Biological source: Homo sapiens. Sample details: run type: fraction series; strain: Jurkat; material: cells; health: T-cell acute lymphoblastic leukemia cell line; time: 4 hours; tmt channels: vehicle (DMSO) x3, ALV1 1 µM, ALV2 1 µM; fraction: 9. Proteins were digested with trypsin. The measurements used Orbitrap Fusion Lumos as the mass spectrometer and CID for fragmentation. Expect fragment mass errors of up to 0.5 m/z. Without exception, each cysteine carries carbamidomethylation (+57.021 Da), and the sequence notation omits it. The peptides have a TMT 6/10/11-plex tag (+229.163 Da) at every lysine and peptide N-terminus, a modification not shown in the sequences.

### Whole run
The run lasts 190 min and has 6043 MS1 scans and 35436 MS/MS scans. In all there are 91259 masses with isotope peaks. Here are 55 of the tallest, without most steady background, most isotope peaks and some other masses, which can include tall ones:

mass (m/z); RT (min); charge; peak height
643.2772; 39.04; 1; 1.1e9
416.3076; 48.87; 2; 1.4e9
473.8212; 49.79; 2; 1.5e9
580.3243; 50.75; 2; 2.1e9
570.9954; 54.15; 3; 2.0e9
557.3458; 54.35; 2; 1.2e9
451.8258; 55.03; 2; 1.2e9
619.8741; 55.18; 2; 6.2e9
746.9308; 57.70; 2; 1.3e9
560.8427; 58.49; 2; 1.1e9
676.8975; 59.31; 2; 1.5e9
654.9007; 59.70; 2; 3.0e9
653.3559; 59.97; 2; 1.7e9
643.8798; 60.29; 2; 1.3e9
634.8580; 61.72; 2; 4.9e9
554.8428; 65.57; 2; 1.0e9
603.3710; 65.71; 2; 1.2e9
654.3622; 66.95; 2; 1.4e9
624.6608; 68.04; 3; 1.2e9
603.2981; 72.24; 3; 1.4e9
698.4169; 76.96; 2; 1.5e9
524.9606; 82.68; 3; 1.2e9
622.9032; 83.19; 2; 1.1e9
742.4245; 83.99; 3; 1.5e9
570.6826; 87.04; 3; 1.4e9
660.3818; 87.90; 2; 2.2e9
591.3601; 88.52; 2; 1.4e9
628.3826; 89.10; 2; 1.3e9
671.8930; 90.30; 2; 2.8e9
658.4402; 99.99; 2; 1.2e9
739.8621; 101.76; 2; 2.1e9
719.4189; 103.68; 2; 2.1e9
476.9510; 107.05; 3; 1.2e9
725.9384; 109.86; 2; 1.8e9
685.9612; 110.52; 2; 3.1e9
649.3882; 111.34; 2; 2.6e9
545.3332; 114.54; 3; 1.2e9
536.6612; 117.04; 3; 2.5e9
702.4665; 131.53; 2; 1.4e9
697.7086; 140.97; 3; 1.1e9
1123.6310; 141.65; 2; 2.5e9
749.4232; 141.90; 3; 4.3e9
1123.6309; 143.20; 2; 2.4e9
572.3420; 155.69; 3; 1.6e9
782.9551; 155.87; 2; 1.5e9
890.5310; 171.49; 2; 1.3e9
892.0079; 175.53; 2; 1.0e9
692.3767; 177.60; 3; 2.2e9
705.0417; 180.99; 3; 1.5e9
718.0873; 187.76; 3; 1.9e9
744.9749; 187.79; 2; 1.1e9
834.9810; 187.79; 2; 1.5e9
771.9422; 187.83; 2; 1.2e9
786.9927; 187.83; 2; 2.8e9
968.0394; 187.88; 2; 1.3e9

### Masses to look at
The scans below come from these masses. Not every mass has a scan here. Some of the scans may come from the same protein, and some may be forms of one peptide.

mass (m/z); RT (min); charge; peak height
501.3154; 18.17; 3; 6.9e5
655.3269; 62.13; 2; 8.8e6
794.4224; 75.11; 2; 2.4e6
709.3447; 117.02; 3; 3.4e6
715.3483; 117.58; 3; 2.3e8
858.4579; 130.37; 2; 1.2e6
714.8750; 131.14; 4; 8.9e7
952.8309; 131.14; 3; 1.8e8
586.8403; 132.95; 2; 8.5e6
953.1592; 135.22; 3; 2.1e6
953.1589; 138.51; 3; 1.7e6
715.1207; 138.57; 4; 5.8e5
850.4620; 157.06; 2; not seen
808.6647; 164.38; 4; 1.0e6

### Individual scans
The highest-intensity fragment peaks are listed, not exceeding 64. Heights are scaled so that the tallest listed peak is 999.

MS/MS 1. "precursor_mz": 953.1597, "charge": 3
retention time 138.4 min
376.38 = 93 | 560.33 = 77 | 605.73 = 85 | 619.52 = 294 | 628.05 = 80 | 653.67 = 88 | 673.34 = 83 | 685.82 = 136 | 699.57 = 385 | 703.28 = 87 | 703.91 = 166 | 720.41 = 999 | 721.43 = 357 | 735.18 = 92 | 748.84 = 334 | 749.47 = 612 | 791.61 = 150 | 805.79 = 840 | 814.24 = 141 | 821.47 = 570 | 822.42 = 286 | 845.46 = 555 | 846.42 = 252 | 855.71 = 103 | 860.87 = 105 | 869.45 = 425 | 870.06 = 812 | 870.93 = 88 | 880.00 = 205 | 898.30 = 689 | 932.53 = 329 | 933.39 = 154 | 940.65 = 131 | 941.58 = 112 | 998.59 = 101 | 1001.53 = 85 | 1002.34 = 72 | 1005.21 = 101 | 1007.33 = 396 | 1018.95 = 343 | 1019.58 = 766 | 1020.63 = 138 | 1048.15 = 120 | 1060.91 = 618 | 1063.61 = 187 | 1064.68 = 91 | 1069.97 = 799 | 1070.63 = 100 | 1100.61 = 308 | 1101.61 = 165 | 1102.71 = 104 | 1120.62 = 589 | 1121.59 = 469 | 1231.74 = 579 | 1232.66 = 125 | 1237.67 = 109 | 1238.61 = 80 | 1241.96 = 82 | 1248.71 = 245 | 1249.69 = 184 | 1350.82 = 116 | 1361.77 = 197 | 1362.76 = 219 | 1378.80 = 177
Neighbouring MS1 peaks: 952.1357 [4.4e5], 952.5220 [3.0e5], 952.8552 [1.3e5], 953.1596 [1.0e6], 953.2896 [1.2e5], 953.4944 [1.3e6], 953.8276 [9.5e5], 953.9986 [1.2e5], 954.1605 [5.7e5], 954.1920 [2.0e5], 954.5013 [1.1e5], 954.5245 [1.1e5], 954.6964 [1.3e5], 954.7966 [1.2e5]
First choice: SNELGDVGVHCVLQGLQ[Deamidated]TPSCK
Estimated probability: 0.95
Not ruled out: none
Source protein: Ribonuclease inhibitor (RNH1, P13489)
Ion assignments:
y1 376.38
b3 560.33
b10 2+ 619.52
b4 673.34
b11 2+ 699.57
y4 720.41
y4 M+1 721.43
b12 2+ 748.84
b13 2+ 805.79
y5 821.47
y5 M+1 822.42
b6 845.46
b6 M+1 846.42
b14 2+ 869.45
b15 2+ 898.30
y6-H2O 932.53
y6-H2O M+1 933.39
b8 1001.53
y16 2+ 1007.33
b17 2+ 1018.95
y7 1063.61
b18 2+ 1069.97
b9 1100.61
b9 M+1 1101.61
y8 1120.62
y8 M+1 1121.59
b10 1237.67
b10 M+1 1238.61
b21 2+ 1241.96
y9 1248.71
y9 M+1 1249.69
y10 1361.77

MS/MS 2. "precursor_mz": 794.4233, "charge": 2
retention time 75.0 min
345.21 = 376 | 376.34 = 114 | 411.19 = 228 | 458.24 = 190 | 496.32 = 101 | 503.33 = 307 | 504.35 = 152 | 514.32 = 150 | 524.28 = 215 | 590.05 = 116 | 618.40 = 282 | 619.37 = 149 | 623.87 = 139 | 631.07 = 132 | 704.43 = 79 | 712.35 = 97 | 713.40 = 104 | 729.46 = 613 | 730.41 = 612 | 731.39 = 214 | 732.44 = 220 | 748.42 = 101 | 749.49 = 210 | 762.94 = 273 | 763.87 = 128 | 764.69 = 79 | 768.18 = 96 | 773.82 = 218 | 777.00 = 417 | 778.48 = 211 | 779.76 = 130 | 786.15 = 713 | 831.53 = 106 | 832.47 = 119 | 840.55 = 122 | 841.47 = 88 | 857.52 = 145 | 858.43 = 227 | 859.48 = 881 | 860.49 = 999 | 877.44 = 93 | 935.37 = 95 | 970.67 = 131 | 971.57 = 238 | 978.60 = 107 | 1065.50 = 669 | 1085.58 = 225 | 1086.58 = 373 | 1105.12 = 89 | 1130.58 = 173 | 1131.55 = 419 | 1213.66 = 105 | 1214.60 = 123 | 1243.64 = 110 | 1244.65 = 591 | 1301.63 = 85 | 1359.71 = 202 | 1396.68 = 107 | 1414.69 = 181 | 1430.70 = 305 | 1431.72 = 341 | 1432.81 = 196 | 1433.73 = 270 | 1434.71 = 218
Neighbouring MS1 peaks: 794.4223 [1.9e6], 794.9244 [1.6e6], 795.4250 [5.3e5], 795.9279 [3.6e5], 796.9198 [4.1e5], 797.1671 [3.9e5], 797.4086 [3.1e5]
First choice: DLCLQPEQSLR
Estimated probability: 0.99
Not ruled out: none
Source protein: Synaptonemal complex central element protein 2 (SYCE2, Q6PIF2)
Ion assignments:
b1 345.21
b2 458.24
y4 503.33
b3 618.40
b3 M+1 619.37
y6-NH3 712.35
b4-H2O 713.40
y6 729.46
b4 731.39
a5 831.53
y7 857.52
b5 859.48
y8 970.67
b7 1085.58
y9 1130.58
b8 1213.66
y10 1243.64
b10-NH3 1396.68

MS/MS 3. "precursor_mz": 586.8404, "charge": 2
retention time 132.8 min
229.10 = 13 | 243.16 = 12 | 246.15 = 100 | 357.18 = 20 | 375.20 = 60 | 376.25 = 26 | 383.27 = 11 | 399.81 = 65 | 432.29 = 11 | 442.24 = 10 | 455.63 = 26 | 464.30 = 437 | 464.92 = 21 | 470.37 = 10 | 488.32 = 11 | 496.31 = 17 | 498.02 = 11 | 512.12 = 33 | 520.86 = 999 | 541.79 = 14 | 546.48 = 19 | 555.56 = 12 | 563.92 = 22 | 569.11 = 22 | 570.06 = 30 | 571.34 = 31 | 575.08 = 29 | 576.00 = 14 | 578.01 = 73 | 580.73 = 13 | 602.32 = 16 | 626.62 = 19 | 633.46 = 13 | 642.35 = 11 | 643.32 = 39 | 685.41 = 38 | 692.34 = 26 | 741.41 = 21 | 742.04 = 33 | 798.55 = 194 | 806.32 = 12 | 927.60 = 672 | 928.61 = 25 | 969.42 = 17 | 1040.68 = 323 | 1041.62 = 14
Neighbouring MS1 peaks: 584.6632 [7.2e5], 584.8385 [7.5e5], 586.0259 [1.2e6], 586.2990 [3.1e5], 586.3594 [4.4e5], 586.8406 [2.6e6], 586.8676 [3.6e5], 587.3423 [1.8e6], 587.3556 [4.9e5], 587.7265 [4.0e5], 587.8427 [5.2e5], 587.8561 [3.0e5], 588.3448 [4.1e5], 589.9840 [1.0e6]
First choice: VLENIELN
Estimated probability: 0.99
Not ruled out: none
Source protein: Eukaryotic translation initiation factor 3 subunit L (EIF3L, Q9Y262)
Ion assignments:
y2 246.15
y3-H2O 357.18
y3 375.20
b3 571.34
p-H2O 2+ 578.01
b4 685.41
b5 798.55
b6 927.60
b6 M+1 928.61
b7 1040.68
b7 M+1 1041.62

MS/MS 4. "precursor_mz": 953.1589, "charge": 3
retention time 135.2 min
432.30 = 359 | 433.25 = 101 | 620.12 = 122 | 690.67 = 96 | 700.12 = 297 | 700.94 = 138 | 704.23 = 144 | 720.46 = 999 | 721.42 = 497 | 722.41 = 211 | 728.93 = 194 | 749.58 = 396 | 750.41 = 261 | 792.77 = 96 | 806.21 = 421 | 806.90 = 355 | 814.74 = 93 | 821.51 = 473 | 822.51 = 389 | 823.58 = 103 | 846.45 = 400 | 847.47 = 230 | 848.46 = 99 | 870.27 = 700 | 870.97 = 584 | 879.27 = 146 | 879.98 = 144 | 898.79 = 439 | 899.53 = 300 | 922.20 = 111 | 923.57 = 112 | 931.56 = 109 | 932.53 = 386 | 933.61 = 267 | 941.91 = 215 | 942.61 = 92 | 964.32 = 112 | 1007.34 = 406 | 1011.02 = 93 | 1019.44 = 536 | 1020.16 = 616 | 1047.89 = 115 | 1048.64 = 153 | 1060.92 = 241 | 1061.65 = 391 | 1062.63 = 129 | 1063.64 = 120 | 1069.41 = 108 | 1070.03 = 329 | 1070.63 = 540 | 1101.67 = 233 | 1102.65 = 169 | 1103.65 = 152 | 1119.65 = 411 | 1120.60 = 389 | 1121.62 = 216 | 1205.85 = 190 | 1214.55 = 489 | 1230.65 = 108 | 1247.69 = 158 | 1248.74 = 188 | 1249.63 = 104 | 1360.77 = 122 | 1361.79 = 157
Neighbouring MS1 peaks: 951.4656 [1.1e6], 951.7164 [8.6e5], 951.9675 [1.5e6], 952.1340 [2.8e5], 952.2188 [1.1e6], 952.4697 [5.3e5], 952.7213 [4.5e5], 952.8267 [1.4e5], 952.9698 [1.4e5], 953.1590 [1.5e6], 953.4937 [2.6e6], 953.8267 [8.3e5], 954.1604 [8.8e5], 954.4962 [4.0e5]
Same precursor as scan 1, but 3 min earlier. A modification may sit on another residue here, which would move the fragments between the two sites. Shared peaks include scan 1's b13 2+, b15 2+, b17 2+, b18 2+, y4 and y5.
First choice: SN[Deamidated]ELGDVGVHCVLQGLQTPSCK
Estimated probability: 0.90
Not ruled out: none
Source protein: Ribonuclease inhibitor (RNH1, P13489)
Ion assignments:
b2 432.30
b2 M+1 433.25
b11 2+ 700.12
y4 720.46
y4 M+1 721.42
y18 3+ 728.93
b12 2+ 749.58
b13 2+ 806.21
y5 821.51
b6 846.45
b6 M+1 847.47
b14 2+ 870.27
y13 2+ 879.27
b15 2+ 898.79
y6-H2O 931.56
b17 2+ 1019.44
y7 1062.63
b18 2+ 1070.03
b9 or y8-H2O 1101.67
y8 1119.65
y9-NH3 1230.65
y9 1247.69
y10 1360.77

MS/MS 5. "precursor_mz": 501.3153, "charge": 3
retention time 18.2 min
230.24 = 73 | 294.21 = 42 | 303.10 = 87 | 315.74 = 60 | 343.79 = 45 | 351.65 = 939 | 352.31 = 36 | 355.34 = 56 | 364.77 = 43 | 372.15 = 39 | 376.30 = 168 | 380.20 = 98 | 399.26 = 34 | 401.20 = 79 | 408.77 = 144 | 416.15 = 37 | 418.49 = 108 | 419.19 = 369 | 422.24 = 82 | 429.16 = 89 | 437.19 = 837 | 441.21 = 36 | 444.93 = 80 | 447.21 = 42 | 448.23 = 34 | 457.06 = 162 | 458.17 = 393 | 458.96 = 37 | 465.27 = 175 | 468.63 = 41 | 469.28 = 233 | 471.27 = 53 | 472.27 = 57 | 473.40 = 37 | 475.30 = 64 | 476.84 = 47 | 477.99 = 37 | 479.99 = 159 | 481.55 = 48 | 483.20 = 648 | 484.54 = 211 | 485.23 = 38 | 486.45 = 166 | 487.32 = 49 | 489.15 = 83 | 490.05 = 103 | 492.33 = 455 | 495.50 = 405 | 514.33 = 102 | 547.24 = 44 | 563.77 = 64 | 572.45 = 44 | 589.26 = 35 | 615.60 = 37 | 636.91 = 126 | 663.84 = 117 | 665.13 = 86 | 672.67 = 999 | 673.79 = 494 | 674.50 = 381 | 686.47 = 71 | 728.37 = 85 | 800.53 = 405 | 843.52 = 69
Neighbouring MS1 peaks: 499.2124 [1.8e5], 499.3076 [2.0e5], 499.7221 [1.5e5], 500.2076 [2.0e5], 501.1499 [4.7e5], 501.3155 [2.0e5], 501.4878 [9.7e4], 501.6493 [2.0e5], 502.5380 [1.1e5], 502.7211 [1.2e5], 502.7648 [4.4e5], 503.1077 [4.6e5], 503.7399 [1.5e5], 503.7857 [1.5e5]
First choice: KDGGPNVK
Estimated probability: 0.99
Not ruled out: none
Source protein: SWI/SNF complex subunit SMARCC2 (SMARCC2, Q8TAQ2)
Ion assignments:
y4 2+ 343.79
b2 2+ 351.65
y1 376.30
b3 2+ 380.20
b4 2+ 408.77
y7 2+ 458.17
y2 475.30
p-H2O 3+ 495.50
b6 2+ 514.33
y3 589.26
a2 674.50
y4 686.47
y6 800.53

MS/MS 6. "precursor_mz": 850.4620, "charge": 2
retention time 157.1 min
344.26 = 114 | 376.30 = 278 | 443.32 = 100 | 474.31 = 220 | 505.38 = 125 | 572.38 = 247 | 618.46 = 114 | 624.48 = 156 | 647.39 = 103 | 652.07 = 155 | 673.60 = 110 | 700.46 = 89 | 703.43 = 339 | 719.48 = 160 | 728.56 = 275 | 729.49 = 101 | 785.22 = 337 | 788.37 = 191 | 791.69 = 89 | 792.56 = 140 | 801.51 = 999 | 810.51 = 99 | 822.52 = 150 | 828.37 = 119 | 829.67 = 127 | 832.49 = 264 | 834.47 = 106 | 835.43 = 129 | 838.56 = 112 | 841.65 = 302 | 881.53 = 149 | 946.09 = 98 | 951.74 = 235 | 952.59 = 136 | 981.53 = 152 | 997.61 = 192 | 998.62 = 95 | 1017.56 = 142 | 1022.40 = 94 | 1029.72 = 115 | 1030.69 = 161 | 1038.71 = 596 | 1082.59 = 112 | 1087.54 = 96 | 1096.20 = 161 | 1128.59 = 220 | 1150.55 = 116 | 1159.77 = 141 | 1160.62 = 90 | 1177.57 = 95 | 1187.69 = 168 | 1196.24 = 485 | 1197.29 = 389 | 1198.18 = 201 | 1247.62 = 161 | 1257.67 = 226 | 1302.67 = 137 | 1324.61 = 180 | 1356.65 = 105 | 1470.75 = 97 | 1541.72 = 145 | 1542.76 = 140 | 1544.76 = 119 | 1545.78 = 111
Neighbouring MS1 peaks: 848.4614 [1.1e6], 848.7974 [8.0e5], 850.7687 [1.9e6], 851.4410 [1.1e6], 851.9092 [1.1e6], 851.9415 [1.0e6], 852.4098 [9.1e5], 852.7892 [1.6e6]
First choice: NVEMFMTIEK
Estimated probability: 0.99
Not ruled out: none
Source protein: SWI/SNF complex subunit SMARCC2 (SMARCC2, Q8TAQ2)
Ion assignments:
b1 344.26
y1 376.30
b2 443.32
y2 505.38
b3 572.38
y3 618.46
b4 703.43
y4 719.48
b5-H2O or y5-H2O 832.49
p-H2O 2+ 841.65
b6 981.53
y6 997.61
y6 M+1 998.62
b7 1082.59
y7 1128.59
b8-H2O 1177.57
y8 1257.67
b9 1324.61
y9 1356.65

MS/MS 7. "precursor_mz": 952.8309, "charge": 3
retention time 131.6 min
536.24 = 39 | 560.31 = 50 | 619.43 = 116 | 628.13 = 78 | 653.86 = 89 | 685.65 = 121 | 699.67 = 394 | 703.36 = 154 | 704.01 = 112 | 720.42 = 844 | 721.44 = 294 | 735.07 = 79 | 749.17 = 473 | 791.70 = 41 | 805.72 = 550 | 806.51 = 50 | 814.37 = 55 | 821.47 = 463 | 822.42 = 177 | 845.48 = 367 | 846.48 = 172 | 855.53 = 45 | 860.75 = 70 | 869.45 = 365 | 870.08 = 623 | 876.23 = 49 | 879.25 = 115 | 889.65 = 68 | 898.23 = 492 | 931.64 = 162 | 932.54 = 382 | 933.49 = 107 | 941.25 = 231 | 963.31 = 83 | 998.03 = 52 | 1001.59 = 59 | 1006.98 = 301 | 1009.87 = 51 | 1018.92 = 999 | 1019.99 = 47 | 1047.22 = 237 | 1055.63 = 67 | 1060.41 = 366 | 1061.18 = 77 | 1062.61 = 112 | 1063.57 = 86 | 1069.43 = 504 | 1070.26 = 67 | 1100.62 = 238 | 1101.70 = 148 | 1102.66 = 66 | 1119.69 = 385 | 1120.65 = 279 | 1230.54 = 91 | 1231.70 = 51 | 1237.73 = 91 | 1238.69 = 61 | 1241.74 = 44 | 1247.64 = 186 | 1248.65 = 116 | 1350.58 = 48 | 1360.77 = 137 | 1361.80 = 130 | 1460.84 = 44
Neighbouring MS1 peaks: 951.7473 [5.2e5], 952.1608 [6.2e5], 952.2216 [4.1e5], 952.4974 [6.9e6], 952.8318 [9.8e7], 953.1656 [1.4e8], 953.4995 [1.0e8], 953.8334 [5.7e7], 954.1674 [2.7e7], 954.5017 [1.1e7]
Relative to scan 4, this peptide measures about 0.98 Da lighter. Shared peaks include scan 4's b13 2+, y4, y5, y7, y8, y9, y10 and y13 2+.
First choice: SNELGDVGVHCVLQGLQTPSCK
Estimated probability: 0.99
Not ruled out: none
Source protein: Ribonuclease inhibitor (RNH1, P13489)
Ion assignments:
y2 536.24
b3 560.31
b10 2+ or y14 3+ 619.43
b11 2+ 699.67
y4-NH3 703.36
y4 720.42
y4 M+1 721.44
b12 2+ 749.17
b13 2+ 805.72
y5 821.47
y5 M+1 822.42
b6 845.48
b6 M+1 846.48
b14 2+ 869.45
y13 2+ 879.25
b15 2+ 898.23
y6-NH3 932.54
y6-NH3 M+1 933.49
b8 1001.59
y16 2+ 1006.98
b17 2+ 1018.92
y7 1062.61
y7 M+1 1063.57
b18 2+ 1069.43
b9 1100.62
b9 M+1 1101.70
y8 1119.69
y8 M+1 1120.65
b10 1237.73
b10 M+1 1238.69
y9 1247.64
y9 M+1 1248.65
y10 1360.77
y10 M+1 1361.80

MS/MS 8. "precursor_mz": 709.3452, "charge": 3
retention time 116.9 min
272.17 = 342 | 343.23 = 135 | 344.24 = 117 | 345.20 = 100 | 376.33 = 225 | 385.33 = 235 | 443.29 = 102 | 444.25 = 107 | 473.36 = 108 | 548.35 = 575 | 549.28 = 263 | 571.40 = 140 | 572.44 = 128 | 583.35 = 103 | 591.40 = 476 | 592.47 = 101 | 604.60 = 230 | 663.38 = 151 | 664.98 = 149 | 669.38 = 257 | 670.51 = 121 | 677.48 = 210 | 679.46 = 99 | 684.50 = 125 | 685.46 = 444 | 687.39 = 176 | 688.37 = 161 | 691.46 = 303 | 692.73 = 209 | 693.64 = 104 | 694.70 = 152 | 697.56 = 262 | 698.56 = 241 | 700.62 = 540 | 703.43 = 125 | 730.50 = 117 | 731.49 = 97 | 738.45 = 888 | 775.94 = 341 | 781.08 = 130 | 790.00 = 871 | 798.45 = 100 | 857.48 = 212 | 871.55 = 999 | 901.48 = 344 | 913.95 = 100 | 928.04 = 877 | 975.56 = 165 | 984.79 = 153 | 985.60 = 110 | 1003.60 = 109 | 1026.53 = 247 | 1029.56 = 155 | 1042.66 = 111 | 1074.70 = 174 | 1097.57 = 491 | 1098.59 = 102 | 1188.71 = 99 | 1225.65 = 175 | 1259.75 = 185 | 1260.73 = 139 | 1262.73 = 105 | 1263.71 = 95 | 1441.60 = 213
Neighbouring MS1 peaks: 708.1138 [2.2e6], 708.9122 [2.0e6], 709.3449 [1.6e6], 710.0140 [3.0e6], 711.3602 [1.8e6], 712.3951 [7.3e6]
First choice: DVFFYQAD[Dehydrated]DEHYIPR
Estimated probability: 0.40
Not ruled out: DVFFYQADD[Dehydrated]EHYIPR (confidence 0.35); DVFFYQADDE[Dehydrated]HYIPR (confidence 0.15)
Source protein: Tubulin gamma-1 chain (TUBG1, P23258) (or a close relative)
Ion assignments (first sequence):
y2 272.17
y5 2+ or y8 3+ 343.23
y3 385.33
b2 444.25
y4 548.35
b3 591.40
b3 M+1 592.47
y5 685.46
p-H2O 3+ 703.43
b4 738.45
b11-H2O 2+ 781.08
b11 2+ 790.00
b12 2+ 871.55
b5 901.48
b13 2+ 928.04
y8 1026.53
b6 1029.56
y9 1097.57
y9 M+1 1098.59
y10 1225.65
b10 1441.60

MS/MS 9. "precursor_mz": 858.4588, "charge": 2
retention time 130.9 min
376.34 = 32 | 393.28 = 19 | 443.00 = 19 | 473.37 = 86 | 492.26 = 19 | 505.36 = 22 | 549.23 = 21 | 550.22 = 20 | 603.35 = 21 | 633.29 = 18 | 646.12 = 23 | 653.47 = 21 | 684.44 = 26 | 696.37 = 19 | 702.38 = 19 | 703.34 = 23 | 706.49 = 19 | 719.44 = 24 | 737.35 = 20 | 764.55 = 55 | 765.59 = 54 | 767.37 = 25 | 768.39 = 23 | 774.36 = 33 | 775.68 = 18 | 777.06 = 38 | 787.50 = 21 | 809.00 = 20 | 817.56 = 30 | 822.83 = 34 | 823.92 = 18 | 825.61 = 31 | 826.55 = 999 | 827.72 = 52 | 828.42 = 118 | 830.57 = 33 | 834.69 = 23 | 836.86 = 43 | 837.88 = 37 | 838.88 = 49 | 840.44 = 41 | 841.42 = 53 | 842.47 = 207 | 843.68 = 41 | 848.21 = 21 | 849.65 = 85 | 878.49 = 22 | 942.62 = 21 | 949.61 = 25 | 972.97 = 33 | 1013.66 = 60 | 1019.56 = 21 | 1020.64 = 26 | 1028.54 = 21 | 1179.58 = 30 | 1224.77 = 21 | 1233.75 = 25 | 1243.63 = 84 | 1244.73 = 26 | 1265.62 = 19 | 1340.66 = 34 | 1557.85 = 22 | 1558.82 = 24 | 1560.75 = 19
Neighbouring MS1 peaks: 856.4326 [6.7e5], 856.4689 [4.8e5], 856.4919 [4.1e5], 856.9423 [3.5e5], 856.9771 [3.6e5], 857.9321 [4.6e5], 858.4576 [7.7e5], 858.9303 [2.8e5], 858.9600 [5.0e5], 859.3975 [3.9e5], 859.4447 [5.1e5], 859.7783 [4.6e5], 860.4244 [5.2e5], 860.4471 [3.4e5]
Relative to scan 6, the neutral mass is about 15.99 Da heavier. The peaks in common include scan 6's b4, y1, y2 and y4. Moved by the same mass: scan 6's b9 to 1340.66, y6 to 1013.66.
First choice: NVEMFM[Oxidation]TIEK
Estimated probability: 0.90
Not ruled out: none
Source protein: SWI/SNF complex subunit SMARCC2 (SMARCC2, Q8TAQ2)
Ion assignments:
y1 376.34
y2 505.36
b4 703.34
y4 719.44
p-H2O 2+ 849.65
y6 1013.66
b9 1340.66

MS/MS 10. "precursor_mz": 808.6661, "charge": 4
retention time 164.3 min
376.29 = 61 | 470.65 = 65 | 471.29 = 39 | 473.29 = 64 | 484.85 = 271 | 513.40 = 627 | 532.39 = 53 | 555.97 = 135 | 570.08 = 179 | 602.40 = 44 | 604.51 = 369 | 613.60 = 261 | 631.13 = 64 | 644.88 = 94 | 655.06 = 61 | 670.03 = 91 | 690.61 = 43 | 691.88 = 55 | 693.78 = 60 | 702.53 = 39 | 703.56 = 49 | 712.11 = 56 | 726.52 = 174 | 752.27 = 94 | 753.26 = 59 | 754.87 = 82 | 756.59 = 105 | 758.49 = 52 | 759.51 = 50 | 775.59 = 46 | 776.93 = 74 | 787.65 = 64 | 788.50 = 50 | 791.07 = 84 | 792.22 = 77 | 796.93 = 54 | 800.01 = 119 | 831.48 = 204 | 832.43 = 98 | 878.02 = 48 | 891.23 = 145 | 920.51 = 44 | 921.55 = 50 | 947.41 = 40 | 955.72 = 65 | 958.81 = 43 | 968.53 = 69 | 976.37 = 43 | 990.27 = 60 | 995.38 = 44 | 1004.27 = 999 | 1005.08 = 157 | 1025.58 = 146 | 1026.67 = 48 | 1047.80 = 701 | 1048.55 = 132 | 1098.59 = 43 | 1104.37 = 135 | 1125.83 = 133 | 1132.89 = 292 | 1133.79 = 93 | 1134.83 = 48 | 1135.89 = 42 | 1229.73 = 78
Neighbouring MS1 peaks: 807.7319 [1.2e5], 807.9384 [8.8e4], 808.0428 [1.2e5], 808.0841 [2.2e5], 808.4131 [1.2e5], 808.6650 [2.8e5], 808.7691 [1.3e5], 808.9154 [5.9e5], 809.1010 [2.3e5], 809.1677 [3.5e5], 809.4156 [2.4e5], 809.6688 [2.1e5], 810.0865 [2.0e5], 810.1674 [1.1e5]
First choice: QLCAEHGISPEGIVEEFATEGTDRK
Estimated probability: 0.99
Not ruled out: none
Source protein: Tubulin gamma-1 chain (TUBG1, P23258) (or a close relative)
Ion assignments:
y1 376.29
b2 471.29
b6 2+ 484.85
b7 2+ 513.40
y2 532.39
b8 2+ 570.08
b9-H2O 2+ 604.51
b9 2+ 613.60
y16 3+ 670.03
b4 702.53
b11 2+ 726.52
b12 2+ 754.87
y11 2+ 756.59
b5 831.48
b5 M+1 832.43
y14 2+ 891.23
y15 2+ 955.72
b6 968.53
b16 2+ 990.27
y16 2+ 1004.27
b7 1025.58
b7 M+1 1026.67
y17 2+ 1047.80
y18 2+ 1104.37
y19 2+ 1132.89

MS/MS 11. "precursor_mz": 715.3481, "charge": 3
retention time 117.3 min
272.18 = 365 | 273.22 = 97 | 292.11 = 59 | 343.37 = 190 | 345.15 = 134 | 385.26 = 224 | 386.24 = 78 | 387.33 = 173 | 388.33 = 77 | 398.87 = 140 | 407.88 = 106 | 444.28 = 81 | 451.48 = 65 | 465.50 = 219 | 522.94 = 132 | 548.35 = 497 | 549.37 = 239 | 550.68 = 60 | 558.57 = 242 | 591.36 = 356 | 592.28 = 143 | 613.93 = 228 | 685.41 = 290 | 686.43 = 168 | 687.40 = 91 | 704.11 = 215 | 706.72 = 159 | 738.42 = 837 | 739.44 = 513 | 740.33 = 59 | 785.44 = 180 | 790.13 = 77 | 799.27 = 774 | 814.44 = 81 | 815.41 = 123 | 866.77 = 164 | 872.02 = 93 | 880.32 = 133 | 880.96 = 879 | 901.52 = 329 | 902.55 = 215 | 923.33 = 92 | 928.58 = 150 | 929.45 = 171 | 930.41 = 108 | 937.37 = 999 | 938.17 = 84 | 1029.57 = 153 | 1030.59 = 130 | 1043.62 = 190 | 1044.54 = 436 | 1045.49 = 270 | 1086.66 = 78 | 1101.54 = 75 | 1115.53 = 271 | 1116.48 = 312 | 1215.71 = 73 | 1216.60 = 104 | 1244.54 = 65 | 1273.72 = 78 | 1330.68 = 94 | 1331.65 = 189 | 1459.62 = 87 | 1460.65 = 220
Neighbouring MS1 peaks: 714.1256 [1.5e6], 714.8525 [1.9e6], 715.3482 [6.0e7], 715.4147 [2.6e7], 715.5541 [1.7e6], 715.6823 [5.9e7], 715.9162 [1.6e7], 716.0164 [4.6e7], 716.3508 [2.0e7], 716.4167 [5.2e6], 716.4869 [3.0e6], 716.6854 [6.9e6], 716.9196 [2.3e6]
First choice: DVFFYQADDEHYIPR
Estimated probability: 0.99
Not ruled out: none
Source protein: Tubulin gamma-1 chain (TUBG1, P23258) (or a close relative)
Ion assignments:
y2 272.18
y5 2+ 343.37
b1 345.15
y3 385.26
y3 M+1 386.24
y6 2+ 407.88
b2 444.28
b5 2+ 451.48
y7 2+ 465.50
y8 2+ 522.94
y4 548.35
y4 M+1 549.37
b7 2+ 550.68
y9 2+ 558.57
b3 591.36
b3 M+1 592.28
y5 685.41
y5 M+1 686.43
y11 2+ 704.11
b4 738.42
b4 M+1 739.44
b11-H2O 2+ 790.13
b11 2+ 799.27
y6 814.44
b12 2+ 880.32
b5 901.52
b5 M+1 902.55
y7 929.45
y7 M+1 930.41
b13 2+ 937.37
b6 1029.57
y8 1044.54
y8 M+1 1045.49
y9 1115.53
b8 1215.71
b9 1330.68
b10 1459.62

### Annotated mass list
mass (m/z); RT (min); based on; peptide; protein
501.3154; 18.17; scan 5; KDGGPNVK; SMARCC2
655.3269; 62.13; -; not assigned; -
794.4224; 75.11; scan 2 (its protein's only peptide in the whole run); DLCLQPEQSLR; SYCE2 (rests on one peptide)
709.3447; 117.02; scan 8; DVFFYQAD[Dehydrated]DEHYIPR (site uncertain); TUBG1 (or a close relative)
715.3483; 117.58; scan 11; DVFFYQADDEHYIPR; TUBG1 (or a close relative)
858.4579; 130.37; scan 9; NVEMFM[Oxidation]TIEK; SMARCC2
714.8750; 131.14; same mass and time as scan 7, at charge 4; SNELGDVGVHCVLQGLQTPSCK; RNH1
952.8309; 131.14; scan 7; SNELGDVGVHCVLQGLQTPSCK; RNH1
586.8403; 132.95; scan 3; VLENIELN; EIF3L
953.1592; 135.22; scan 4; SN[Deamidated]ELGDVGVHCVLQGLQTPSCK; RNH1
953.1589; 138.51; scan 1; SNELGDVGVHCVLQGLQ[Deamidated]TPSCK; RNH1
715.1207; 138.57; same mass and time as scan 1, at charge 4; SNELGDVGVHCVLQGLQ[Deamidated]TPSCK; RNH1
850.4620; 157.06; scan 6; NVEMFMTIEK; SMARCC2
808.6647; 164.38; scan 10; QLCAEHGISPEGIVEEFATEGTDRK; TUBG1 (or a close relative)

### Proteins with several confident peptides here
- Scans 5, 6 and 9: 2 peptides of SWI/SNF complex subunit SMARCC2 (SMARCC2, Q8TAQ2). These scans cover residues 6-13 and 120-129 of its 1214 residues.
- Scans 8, 10 and 11: 2 peptides of Tubulin gamma-1 chain (TUBG1, P23258). These scans cover residues 24-63 of its 451 residues. Each could also come from a close relative.